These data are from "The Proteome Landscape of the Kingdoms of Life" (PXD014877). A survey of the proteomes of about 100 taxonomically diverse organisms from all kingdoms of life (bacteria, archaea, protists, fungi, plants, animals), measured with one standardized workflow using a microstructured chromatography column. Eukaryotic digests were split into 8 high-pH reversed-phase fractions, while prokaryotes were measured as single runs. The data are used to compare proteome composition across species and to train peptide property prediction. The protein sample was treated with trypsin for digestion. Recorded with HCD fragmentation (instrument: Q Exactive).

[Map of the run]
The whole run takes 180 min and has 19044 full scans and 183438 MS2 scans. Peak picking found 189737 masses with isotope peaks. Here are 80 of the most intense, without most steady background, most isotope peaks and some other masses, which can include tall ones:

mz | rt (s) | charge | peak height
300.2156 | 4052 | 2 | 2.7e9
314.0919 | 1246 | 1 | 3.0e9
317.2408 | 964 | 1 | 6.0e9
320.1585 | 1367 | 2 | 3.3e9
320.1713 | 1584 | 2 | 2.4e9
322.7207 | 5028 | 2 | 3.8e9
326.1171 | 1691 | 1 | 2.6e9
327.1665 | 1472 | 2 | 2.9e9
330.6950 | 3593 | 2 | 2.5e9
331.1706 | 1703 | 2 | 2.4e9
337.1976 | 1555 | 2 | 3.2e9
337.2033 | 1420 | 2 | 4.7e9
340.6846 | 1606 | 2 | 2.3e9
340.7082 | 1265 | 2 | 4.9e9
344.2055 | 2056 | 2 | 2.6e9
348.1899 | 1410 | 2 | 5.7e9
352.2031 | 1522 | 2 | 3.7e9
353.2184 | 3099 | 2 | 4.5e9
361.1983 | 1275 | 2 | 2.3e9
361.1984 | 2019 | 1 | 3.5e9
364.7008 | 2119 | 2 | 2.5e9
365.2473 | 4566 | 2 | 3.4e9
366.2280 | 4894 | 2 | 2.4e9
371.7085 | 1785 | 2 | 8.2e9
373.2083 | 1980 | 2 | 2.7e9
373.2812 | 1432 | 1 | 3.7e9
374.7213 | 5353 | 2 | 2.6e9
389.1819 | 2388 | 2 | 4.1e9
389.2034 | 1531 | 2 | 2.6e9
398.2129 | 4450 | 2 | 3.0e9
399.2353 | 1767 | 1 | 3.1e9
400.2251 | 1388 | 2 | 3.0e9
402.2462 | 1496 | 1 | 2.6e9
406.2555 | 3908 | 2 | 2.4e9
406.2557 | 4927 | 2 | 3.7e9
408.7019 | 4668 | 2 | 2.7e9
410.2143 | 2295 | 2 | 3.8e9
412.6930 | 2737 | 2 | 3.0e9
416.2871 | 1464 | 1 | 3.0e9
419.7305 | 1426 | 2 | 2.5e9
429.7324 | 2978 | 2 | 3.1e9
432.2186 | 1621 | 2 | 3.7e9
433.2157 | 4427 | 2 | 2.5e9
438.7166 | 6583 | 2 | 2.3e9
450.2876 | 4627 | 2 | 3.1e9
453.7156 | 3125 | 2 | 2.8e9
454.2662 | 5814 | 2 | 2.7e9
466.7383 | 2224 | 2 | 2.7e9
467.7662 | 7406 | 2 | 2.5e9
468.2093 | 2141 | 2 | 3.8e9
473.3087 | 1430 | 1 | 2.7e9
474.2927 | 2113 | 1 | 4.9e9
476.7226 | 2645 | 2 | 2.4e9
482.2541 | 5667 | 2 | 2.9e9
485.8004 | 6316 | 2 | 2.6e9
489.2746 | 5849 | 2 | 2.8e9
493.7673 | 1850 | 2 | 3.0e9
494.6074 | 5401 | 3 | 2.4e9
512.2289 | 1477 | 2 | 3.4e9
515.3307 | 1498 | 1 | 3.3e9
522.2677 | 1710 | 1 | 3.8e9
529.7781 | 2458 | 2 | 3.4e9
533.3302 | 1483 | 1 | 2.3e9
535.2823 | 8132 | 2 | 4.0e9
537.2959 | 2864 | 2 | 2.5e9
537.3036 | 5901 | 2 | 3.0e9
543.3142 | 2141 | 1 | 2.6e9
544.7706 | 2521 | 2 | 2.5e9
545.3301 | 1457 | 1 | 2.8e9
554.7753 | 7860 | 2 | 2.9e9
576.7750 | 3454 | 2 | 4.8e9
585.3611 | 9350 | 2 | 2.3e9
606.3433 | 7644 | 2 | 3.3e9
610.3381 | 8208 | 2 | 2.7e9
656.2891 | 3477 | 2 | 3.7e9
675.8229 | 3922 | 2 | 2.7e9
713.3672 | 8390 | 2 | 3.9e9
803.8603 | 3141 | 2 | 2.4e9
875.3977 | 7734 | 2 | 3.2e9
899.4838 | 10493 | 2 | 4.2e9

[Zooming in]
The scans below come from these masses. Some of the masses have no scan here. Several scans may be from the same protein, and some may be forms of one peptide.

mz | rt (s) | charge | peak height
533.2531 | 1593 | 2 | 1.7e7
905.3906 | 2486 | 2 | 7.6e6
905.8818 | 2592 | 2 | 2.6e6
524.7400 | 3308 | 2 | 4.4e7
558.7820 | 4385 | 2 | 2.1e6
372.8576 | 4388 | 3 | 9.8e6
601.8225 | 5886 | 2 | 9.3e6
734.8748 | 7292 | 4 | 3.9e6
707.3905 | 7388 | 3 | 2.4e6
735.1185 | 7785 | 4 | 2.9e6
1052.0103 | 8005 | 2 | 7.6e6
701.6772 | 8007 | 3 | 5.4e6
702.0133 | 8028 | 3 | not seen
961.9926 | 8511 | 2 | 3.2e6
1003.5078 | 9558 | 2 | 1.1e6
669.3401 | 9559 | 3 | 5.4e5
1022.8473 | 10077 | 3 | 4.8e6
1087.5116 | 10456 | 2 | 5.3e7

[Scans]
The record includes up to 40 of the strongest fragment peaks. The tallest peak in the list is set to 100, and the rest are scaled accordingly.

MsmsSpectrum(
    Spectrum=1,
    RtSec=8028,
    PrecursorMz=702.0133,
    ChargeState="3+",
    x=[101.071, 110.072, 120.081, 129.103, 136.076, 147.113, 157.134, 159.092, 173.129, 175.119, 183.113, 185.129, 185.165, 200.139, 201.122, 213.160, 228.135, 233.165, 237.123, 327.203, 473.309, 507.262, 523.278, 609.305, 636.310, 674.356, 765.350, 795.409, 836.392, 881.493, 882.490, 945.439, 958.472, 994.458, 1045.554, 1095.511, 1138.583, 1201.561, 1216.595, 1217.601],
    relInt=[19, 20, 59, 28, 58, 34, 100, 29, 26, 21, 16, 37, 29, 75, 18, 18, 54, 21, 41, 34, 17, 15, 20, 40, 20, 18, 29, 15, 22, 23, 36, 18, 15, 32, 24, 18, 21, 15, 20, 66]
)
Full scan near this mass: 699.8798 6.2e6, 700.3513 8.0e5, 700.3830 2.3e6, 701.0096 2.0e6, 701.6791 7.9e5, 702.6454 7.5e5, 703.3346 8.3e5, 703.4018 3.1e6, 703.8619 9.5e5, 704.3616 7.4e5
Sequence: NIVVFYGSQTGTAEEFANR selected as M+1 - very strong
Source protein: NADPH--cytochrome P450 reductase (POR, A0A8V1AN06)
Explained peaks:
- y1, 175.119
- y5, 636.310
- y6, 765.350
- y7, 836.392
- y9, 994.458
- y10, 1095.511
- b2, 228.135
- b3, 327.203
- a2, 200.139
- immonium Q, 101.071
- immonium F, 120.081
- immonium Y, 136.076

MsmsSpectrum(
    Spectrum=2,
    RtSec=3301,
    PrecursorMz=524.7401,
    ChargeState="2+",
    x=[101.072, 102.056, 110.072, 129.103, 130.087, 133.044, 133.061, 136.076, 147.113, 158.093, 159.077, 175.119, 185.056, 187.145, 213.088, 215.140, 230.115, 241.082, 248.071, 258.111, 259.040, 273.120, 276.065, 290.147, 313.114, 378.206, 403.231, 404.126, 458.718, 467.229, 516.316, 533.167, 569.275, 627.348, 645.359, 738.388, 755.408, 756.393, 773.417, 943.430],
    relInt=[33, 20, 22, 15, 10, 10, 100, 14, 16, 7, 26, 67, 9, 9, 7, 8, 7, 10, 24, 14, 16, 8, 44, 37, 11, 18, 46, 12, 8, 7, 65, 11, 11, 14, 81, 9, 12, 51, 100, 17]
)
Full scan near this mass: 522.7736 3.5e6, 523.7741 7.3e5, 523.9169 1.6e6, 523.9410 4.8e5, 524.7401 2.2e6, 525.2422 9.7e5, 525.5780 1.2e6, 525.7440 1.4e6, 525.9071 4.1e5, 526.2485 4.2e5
Sequence: DC(cam)QELIDR - very strong
Source protein: TBC1 domain family member 23 (TBC1D23, Q5F415)
Explained peaks:
- y1, 175.119
- y2, 290.147
- y3, 403.231
- y4, 516.316
- y5, 645.359
- y6, 773.417
- y7(2+), 467.229
- b2, 276.065
- b3, 404.126
- b4, 533.167
- y1-NH3, 158.093
- y2-NH3, 273.120
- y5-H2O, 627.348
- y6-H2O, 755.408
- y6-NH3, 756.393
- y6-H2O(2+), 378.206
- y7-NH3(2+), 458.718
- a2, 248.071
- int QE-CO, 230.115
- int QE, 258.111
- immonium Q, 101.072
- immonium E, 102.056
- immonium C(cam), 133.044

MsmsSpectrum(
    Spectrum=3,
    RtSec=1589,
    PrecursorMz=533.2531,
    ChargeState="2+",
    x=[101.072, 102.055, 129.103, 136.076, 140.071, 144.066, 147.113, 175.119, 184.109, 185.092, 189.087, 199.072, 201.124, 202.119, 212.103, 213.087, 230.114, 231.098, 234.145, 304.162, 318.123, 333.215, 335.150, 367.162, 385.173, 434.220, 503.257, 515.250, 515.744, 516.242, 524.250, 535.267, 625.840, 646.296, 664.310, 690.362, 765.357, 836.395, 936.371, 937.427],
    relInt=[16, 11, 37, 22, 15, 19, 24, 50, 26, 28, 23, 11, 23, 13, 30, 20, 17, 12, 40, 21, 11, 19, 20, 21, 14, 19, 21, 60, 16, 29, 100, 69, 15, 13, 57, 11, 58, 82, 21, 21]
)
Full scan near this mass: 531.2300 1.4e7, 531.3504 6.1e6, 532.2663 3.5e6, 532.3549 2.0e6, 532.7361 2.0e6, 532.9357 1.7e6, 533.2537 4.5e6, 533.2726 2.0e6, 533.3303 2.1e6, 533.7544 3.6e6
Sequence: QTATETVC(cam)R - very strong
Source protein: KN motif and ankyrin repeat domains 1 (KANK1, A0A8V0YAJ6)
Explained peaks:
- y1, 175.119
- y2, 335.150
- y3, 434.220
- y4, 535.267
- y5, 664.310
- y6, 765.357
- y7, 836.395
- b2, 230.114
- y2-NH3, 318.123
- y5-H2O, 646.296
- b2-H2O, 212.103
- b2-NH3, 213.087
- b4-NH3, 385.173
- a1, 101.072
- a2, 202.119
- prec-H2O(2+), 524.250
- int TV, 201.124
- int TE, 231.098
- immonium E, 102.055

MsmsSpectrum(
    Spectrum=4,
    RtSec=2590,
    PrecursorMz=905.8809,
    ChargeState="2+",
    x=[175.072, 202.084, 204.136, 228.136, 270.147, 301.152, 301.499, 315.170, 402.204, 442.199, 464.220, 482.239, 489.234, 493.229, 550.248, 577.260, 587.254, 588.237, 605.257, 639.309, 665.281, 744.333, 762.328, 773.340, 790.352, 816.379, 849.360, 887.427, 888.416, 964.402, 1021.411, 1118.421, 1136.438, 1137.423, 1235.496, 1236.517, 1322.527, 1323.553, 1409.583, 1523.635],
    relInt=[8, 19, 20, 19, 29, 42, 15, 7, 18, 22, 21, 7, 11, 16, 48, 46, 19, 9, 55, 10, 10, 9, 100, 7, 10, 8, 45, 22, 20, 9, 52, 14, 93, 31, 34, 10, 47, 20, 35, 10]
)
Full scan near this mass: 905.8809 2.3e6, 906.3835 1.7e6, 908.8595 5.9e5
Sequence: SSINSSVDGDSPN(deam)GSSDGK - very strong
Source protein: TBC1 domain family member 23 (TBC1D23, Q5F415)
Explained peaks:
- y2, 204.136
- y5, 493.229
- y6, 550.248
- y7, 665.281
- y8, 762.328
- y9, 849.360
- y10, 964.402
- y11, 1021.411
- y12, 1136.438
- y13, 1235.496
- y14, 1322.527
- y15, 1409.583
- y16, 1523.635
- b2, 175.072
- b4, 402.204
- b5, 489.234
- b8, 790.352
- y3-H2O, 301.152
- y12-H2O, 1118.421
- b3-H2O, 270.147
- b8-NH3, 773.340
- int NS, 202.084
- int IN, 228.136
- int SIN, 315.170

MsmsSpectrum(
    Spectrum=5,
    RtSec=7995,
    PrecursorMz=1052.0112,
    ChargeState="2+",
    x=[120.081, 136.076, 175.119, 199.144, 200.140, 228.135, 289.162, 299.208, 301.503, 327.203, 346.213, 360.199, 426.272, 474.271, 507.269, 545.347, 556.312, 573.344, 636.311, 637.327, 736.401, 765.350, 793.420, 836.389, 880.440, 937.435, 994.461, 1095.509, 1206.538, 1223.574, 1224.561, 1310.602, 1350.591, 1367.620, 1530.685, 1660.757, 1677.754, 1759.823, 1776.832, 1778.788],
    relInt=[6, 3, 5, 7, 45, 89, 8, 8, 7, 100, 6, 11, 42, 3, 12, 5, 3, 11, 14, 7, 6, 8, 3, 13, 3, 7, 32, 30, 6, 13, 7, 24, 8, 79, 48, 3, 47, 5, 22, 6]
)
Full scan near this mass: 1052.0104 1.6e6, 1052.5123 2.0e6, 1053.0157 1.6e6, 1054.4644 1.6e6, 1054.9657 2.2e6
Sequence: NIVVFYGSQTGTAEEFANR - very strong
Source protein: NADPH--cytochrome P450 reductase (POR, A0A8V1AN06)
Explained peaks:
- y1, 175.119
- y2, 289.162
- y3, 360.199
- y4, 507.269
- y5, 636.311
- y6, 765.350
- y7, 836.389
- y8, 937.435
- y9, 994.461
- y10, 1095.509
- y11, 1223.574
- y12, 1310.602
- y13, 1367.620
- y14, 1530.685
- y15, 1677.754
- y16, 1776.832
- b2, 228.135
- b3, 327.203
- b4, 426.272
- b5, 573.344
- b6, 736.401
- b7, 793.420
- y11-NH3, 1206.538
- y13-NH3, 1350.591
- b5-NH3, 556.312
- a2, 200.140
- a3, 299.208
- a5, 545.347
- int VV, 199.144
- int VVF, 346.213
- immonium F, 120.081
- immonium Y, 136.076

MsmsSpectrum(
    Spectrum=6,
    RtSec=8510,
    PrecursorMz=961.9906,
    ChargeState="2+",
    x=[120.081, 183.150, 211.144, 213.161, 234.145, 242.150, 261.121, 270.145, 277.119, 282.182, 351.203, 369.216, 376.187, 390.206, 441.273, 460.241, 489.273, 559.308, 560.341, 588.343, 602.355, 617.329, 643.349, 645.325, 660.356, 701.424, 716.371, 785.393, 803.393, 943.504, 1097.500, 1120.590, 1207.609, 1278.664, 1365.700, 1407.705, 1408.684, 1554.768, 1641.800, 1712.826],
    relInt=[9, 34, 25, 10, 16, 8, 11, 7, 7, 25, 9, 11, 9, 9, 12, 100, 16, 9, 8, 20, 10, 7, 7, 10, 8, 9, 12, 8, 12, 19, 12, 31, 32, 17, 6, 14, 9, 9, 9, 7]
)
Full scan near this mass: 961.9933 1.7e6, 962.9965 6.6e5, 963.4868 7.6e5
Sequence: PLASFEASPSYLTVPESK - very strong
Source protein: KN motif and ankyrin repeat domains 1 (KANK1, A0A8V0YAJ6)
Explained peaks:
- y2, 234.145
- y4, 460.241
- y5, 559.308
- y6, 660.356
- y10, 1120.590
- y11, 1207.609
- y12, 1278.664
- y13, 1407.705
- y14, 1554.768
- y15, 1641.800
- y16, 1712.826
- b2, 211.144
- b3, 282.182
- b4, 369.216
- b6, 645.325
- b8, 803.393
- b4-H2O, 351.203
- a2, 183.150
- a6, 617.329
- int FE, 277.119
- immonium F, 120.081

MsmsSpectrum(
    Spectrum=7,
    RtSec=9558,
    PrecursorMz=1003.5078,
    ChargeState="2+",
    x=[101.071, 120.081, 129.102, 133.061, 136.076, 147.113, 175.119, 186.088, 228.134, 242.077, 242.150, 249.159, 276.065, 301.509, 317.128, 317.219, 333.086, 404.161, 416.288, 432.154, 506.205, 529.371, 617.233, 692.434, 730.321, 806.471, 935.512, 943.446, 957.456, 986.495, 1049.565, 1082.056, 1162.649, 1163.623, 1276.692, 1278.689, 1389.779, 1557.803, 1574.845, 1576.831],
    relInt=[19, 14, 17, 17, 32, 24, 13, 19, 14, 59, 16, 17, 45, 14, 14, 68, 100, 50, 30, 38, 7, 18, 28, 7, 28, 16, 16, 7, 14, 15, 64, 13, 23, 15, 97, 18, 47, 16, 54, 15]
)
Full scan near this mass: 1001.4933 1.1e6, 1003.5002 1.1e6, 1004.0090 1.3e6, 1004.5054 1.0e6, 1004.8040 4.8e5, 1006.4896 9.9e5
Sequence: DC(cam)GVGQININENYLVGLK - very strong
Source protein: KN motif and ankyrin repeat domains 1 (KANK1, A0A8V0YAJ6)
Explained peaks:
- y1, 147.113
- y3, 317.219
- y4, 416.288
- y5, 529.371
- y6, 692.434
- y7, 806.471
- y8, 935.512
- y9, 1049.565
- y10, 1162.649
- y11, 1276.692
- y12, 1389.779
- y14, 1574.845
- b2, 276.065
- b3, 333.086
- b4, 432.154
- b6, 617.233
- b7, 730.321
- b9, 957.456
- y1-H2O, 129.102
- a4, 404.161
- int GQ, 186.088
- int IN, 228.134
- int QI, 242.150
- int C(cam)GV, 317.128
- immonium Q, 101.071
- immonium Y, 136.076

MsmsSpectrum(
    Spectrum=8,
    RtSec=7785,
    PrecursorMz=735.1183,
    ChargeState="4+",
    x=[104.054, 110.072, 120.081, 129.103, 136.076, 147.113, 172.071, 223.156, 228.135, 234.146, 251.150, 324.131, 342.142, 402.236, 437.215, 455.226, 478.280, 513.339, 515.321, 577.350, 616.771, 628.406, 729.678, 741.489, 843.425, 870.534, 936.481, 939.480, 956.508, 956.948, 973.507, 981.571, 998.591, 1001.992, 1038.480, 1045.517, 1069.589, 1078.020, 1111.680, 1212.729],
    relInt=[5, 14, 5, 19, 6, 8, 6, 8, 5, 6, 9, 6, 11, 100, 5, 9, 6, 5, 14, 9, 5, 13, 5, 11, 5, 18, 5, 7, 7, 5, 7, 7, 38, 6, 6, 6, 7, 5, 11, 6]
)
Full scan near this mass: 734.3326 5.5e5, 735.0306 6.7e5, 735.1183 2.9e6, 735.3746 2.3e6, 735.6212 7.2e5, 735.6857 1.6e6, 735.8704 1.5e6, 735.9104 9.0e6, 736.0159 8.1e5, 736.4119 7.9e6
Sequence: HIINVADGN(deam)GNTALHYSVSHSNFEIVK - weak
Source protein: KN motif and ankyrin repeat domains 1 (KANK1, A0A8V0YAJ6), if the peptide is right
Explained peaks:
- y1, 147.113
- y8, 973.507
- y18(2+), 1001.992
- b2, 251.150
- b4, 478.280
- b5, 577.350
- y1-H2O, 129.103
- a2, 223.156
- immonium H, 110.072
- immonium F, 120.081
- immonium Y, 136.076

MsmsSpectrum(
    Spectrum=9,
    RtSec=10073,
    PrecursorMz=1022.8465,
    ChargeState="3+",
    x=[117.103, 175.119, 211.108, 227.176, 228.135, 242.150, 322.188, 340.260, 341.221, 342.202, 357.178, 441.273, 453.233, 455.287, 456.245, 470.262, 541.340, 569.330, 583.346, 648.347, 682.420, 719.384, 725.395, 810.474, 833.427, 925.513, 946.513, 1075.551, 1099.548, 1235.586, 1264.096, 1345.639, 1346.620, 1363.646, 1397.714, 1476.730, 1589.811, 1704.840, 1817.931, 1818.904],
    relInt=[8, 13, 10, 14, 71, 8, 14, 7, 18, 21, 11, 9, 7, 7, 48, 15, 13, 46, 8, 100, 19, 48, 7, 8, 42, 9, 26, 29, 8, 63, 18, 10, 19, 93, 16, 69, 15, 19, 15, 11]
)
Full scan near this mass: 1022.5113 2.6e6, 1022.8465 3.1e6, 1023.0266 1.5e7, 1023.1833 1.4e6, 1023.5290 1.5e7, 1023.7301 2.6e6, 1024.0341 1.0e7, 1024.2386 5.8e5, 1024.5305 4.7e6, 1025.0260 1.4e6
Sequence: LLLAQPGC(cam)NGTLEDNDGSTALSIALEAGHK selected as M+1 - weak
Source protein: KN motif and ankyrin repeat domains 1 (KANK1, A0A8V0YAJ6), if the peptide is right
Explained peaks:
- y7, 725.395
- y9, 925.513
- y25(2+), 1264.096
- y27(2+), 1363.646
- y29(2+), 1476.730
- b2, 227.176
- b3, 340.260

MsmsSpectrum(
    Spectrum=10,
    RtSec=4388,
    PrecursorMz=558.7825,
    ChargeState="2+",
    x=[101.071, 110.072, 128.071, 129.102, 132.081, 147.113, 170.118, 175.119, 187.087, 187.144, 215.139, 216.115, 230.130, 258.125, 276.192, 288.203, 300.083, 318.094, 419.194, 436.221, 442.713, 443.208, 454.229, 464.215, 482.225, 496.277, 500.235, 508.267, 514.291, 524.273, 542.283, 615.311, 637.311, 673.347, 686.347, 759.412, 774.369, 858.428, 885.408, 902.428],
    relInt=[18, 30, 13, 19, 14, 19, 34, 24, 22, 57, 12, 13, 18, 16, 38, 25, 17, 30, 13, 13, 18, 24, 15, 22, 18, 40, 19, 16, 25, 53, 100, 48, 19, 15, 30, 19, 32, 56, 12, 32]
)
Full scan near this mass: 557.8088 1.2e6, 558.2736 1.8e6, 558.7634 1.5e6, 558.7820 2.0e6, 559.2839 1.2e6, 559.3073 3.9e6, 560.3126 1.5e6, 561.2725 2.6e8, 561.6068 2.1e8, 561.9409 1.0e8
Sequence: TIQHEWFR - strong; else TLQHEWFR - very weak
I/L variants: identical fragment masses.
Source protein: KN motif and ankyrin repeat domains 1 (KANK1, A0A8V0YAJ6)
Explained peaks for the first candidate:
- y1, 175.119
- y3, 508.267
- y4, 637.311
- y5, 774.369
- y6, 902.428
- b2, 215.139
- y6-NH3, 885.408
- y6-H2O(2+), 442.713
- y6-NH3(2+), 443.208
- a2, 187.144
- immonium Q, 101.071
- immonium H, 110.072

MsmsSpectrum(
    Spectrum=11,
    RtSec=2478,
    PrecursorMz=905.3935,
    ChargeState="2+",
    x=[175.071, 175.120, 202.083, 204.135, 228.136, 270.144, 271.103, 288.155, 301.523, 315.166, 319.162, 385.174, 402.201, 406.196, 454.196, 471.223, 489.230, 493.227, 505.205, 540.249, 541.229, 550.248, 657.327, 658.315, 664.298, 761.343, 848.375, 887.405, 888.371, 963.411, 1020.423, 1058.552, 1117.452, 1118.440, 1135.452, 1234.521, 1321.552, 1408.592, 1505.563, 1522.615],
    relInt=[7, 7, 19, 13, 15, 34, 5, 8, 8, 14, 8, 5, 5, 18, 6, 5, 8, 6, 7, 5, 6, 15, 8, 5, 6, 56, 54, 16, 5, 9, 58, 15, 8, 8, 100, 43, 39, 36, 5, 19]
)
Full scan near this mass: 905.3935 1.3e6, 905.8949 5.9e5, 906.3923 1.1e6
Compared with scan 4, this peptide measures about 0.97 Da lighter. The peaks in common include scan 4's b2, b4, b5, y2, y5 and y6. Moved by the same mass: scan 4's y7 to 664.298, y8 to 761.343, y9 to 848.375, y10 to 963.411, y11 to 1020.423.
Sequence: SSINSSVDGDSPNGSSDGK - very strong
Source protein: TBC1 domain family member 23 (TBC1D23, Q5F415)
Explained peaks:
- y2, 204.135
- y3, 319.162
- y4, 406.196
- y5, 493.227
- y6, 550.248
- y7, 664.298
- y8, 761.343
- y9, 848.375
- y10, 963.411
- y11, 1020.423
- y12, 1135.452
- y13, 1234.521
- y14, 1321.552
- y15, 1408.592
- y16, 1522.615
- b2, 175.071
- b3, 288.155
- b4, 402.201
- b5, 489.230
- y12-H2O, 1117.452
- b3-H2O, 270.144
- b4-NH3, 385.174
- b5-H2O, 471.223
- b7-H2O, 657.327
- int NS, 202.083
- int IN, 228.136
- int SIN, 315.166

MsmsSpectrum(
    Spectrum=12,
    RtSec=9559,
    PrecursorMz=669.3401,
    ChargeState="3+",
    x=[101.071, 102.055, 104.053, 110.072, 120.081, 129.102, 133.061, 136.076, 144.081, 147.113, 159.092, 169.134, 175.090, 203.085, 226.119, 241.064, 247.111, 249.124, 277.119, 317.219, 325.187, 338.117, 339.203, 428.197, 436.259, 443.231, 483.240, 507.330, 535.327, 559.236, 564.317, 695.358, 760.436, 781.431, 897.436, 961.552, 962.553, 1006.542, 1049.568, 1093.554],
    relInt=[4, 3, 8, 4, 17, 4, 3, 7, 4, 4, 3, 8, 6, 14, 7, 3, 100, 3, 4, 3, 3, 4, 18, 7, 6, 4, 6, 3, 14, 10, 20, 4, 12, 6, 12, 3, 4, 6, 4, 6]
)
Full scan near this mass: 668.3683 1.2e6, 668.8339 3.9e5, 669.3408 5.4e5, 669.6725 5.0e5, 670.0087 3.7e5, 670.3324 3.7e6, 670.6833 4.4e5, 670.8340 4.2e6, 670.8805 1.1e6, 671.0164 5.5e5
Same neutral mass as scan 7, at another charge and at about the same time. The peaks in common include scan 7's y1, y3 and y9.
Sequence: DC(cam)GVGQININENYLVGLK - weak
Source protein: KN motif and ankyrin repeat domains 1 (KANK1, A0A8V0YAJ6), if the peptide is right
Explained peaks:
- y1, 147.113
- y3, 317.219
- y9, 1049.568
- y1-H2O, 129.102
- immonium Q, 101.071
- immonium E, 102.055
- immonium Y, 136.076

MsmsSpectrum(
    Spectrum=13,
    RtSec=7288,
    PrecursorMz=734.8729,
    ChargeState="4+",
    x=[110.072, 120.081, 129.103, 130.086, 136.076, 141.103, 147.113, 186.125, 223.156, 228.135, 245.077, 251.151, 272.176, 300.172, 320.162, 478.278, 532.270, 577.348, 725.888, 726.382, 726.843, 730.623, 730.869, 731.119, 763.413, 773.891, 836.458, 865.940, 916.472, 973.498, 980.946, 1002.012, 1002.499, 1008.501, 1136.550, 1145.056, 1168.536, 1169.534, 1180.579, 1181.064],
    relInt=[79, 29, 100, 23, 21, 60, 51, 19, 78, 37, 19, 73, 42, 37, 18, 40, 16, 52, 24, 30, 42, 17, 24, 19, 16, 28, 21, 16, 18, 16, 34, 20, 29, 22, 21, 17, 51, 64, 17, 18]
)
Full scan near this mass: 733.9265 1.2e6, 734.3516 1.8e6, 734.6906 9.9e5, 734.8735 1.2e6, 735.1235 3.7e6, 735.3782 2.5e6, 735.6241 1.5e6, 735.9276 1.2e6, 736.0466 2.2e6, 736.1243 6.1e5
Sequence: HIINVADGNGNTALHYSVSHSNFEIVK - strong
Source protein: KN motif and ankyrin repeat domains 1 (KANK1, A0A8V0YAJ6)
Explained peaks:
- y1, 147.113
- y7, 836.458
- y13(2+), 773.891
- y15(2+), 865.940
- y16(2+), 916.472
- y18(2+), 1002.012
- y21(2+), 1145.056
- y22(2+), 1180.579
- b2, 251.151
- b4, 478.278
- b5, 577.348
- b7, 763.413
- y1-H2O, 129.103
- y1-NH3, 130.086
- y21-NH3(2+), 1136.550
- a2, 223.156
- prec-NH3(4+), 730.623
- int IN, 228.135
- immonium H, 110.072
- immonium F, 120.081
- immonium Y, 136.076
- prec-NH3(4+)+i, 730.869
- prec-NH3(4+)+2i, 731.119

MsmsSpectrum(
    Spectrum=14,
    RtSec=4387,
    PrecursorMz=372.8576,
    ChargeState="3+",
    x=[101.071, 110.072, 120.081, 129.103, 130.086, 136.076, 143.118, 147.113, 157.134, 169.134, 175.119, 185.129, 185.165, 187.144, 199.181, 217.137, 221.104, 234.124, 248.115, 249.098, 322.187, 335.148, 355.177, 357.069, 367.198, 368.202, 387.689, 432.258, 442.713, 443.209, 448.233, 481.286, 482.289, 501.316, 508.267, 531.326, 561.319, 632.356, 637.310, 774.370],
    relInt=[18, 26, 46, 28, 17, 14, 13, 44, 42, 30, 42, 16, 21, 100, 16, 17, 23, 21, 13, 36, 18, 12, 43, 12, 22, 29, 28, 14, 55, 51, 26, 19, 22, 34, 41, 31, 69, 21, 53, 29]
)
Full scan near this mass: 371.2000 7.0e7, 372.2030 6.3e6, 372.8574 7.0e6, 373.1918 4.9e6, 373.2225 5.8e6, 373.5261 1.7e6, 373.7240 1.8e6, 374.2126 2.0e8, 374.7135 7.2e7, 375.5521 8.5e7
The same neutral mass as scan 10, at another charge and at about the same time. Recurring here: scan 10's y1, y3, y4 and y5.
Sequence: TIQHEWFR - strong; else TLQHEWFR - very weak
I/L variants: identical fragment masses.
Source protein: KN motif and ankyrin repeat domains 1 (KANK1, A0A8V0YAJ6)
Explained peaks for the first candidate:
- y1, 175.119
- y2, 322.187
- y3, 508.267
- y4, 637.310
- y5, 774.370
- y5(2+), 387.689
- y6-H2O(2+), 442.713
- y6-NH3(2+), 443.209
- a2, 187.144
- immonium Q, 101.071
- immonium H, 110.072
- immonium F, 120.081

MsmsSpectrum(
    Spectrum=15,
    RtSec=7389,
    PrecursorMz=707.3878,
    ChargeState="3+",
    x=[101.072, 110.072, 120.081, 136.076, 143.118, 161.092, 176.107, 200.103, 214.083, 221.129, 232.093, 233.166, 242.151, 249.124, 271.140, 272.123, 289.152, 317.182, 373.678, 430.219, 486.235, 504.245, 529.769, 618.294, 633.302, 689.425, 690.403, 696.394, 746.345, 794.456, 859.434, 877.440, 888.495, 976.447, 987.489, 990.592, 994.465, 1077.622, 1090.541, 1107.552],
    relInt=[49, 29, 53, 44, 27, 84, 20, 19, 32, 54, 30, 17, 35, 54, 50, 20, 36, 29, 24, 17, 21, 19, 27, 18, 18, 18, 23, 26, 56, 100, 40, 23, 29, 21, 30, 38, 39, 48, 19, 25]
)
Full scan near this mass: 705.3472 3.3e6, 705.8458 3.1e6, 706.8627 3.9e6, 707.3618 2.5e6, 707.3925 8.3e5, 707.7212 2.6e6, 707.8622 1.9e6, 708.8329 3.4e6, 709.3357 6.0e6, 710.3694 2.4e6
Sequence: SSGISTPVTNVSPVHLQQIR - strong
Source protein: KN motif and ankyrin repeat domains 1 (KANK1, A0A8V0YAJ6)
Explained peaks:
- y6, 794.456
- y8, 990.592
- y9, 1077.622
- y12(2+), 696.394
- y16(2+), 888.495
- b3, 232.093
- b3-H2O, 214.083
- immonium Q, 101.072
- immonium H, 110.072

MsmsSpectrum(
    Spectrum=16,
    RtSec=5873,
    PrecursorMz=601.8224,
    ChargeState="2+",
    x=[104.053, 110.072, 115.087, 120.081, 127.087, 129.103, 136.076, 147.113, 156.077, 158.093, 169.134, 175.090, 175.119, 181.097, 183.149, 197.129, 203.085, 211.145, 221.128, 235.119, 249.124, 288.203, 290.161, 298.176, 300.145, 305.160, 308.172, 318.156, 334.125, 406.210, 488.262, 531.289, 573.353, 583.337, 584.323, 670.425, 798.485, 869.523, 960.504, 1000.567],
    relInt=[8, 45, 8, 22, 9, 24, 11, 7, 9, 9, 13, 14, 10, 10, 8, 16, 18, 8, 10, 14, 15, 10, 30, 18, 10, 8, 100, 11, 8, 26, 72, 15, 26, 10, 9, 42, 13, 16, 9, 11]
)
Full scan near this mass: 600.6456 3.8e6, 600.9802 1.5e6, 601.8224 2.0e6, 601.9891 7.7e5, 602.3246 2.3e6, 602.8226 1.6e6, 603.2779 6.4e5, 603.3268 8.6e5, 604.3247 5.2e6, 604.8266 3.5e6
Sequence: AMMAQPLVVSR - very strong
Source protein: KN motif and ankyrin repeat domains 1 (KANK1, A0A8V0YAJ6)
Explained peaks:
- y1, 175.119
- y6, 670.425
- y7, 798.485
- y8, 869.523
- y9, 1000.567
- b2, 203.085
- b3, 334.125
- y1-NH3, 158.093
- a2, 175.090
- immonium M, 104.053

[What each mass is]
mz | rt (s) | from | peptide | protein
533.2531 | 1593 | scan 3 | QTATETVC(cam)R | KANK1
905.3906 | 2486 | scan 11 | SSINSSVDGDSPNGSSDGK | TBC1D23
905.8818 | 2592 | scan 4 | SSINSSVDGDSPN(deam)GSSDGK | TBC1D23
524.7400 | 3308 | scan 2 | DC(cam)QELIDR | TBC1D23
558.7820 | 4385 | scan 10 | TIQHEWFR | KANK1
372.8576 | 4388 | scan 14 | TIQHEWFR | KANK1
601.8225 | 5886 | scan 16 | AMMAQPLVVSR | KANK1
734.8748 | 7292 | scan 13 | HIINVADGNGNTALHYSVSHSNFEIVK | KANK1
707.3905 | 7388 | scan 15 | SSGISTPVTNVSPVHLQQIR | KANK1
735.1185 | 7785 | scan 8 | HIINVADGN(deam)GNTALHYSVSHSNFEIVK (only a guess) | KANK1, if the peptide is right
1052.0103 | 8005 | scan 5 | NIVVFYGSQTGTAEEFANR | POR
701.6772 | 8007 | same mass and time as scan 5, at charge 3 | NIVVFYGSQTGTAEEFANR | POR
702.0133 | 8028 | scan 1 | NIVVFYGSQTGTAEEFANR selected as M+1 | POR
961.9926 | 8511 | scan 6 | PLASFEASPSYLTVPESK | KANK1
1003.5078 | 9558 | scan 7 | DC(cam)GVGQININENYLVGLK | KANK1
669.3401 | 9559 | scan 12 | DC(cam)GVGQININENYLVGLK (uncertain) | KANK1, if the peptide is right
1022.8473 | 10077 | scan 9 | LLLAQPGC(cam)NGTLEDNDGSTALSIALEAGHK selected as M+1 (uncertain) | KANK1, if the peptide is right
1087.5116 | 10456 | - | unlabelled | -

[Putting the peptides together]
- Scans 2, 4 and 11: 2 peptides of TBC1 domain family member 23 (TBC1D23, Q5F415). These scans cover residues 79-86 and 458-476 of its 679 residues.
- Scans 3, 6, 7, 10, 13, 14, 15 and 16: 7 peptides of KN motif and ankyrin repeat domains 1 (KANK1, A0A8V0YAJ6). These scans cover residues 128-145, 246-265, 505-515, 650-658, 759-776, 1118-1125 and 1154-1180 of its 1353 residues. Scans 8, 9 and 12 may belong here too.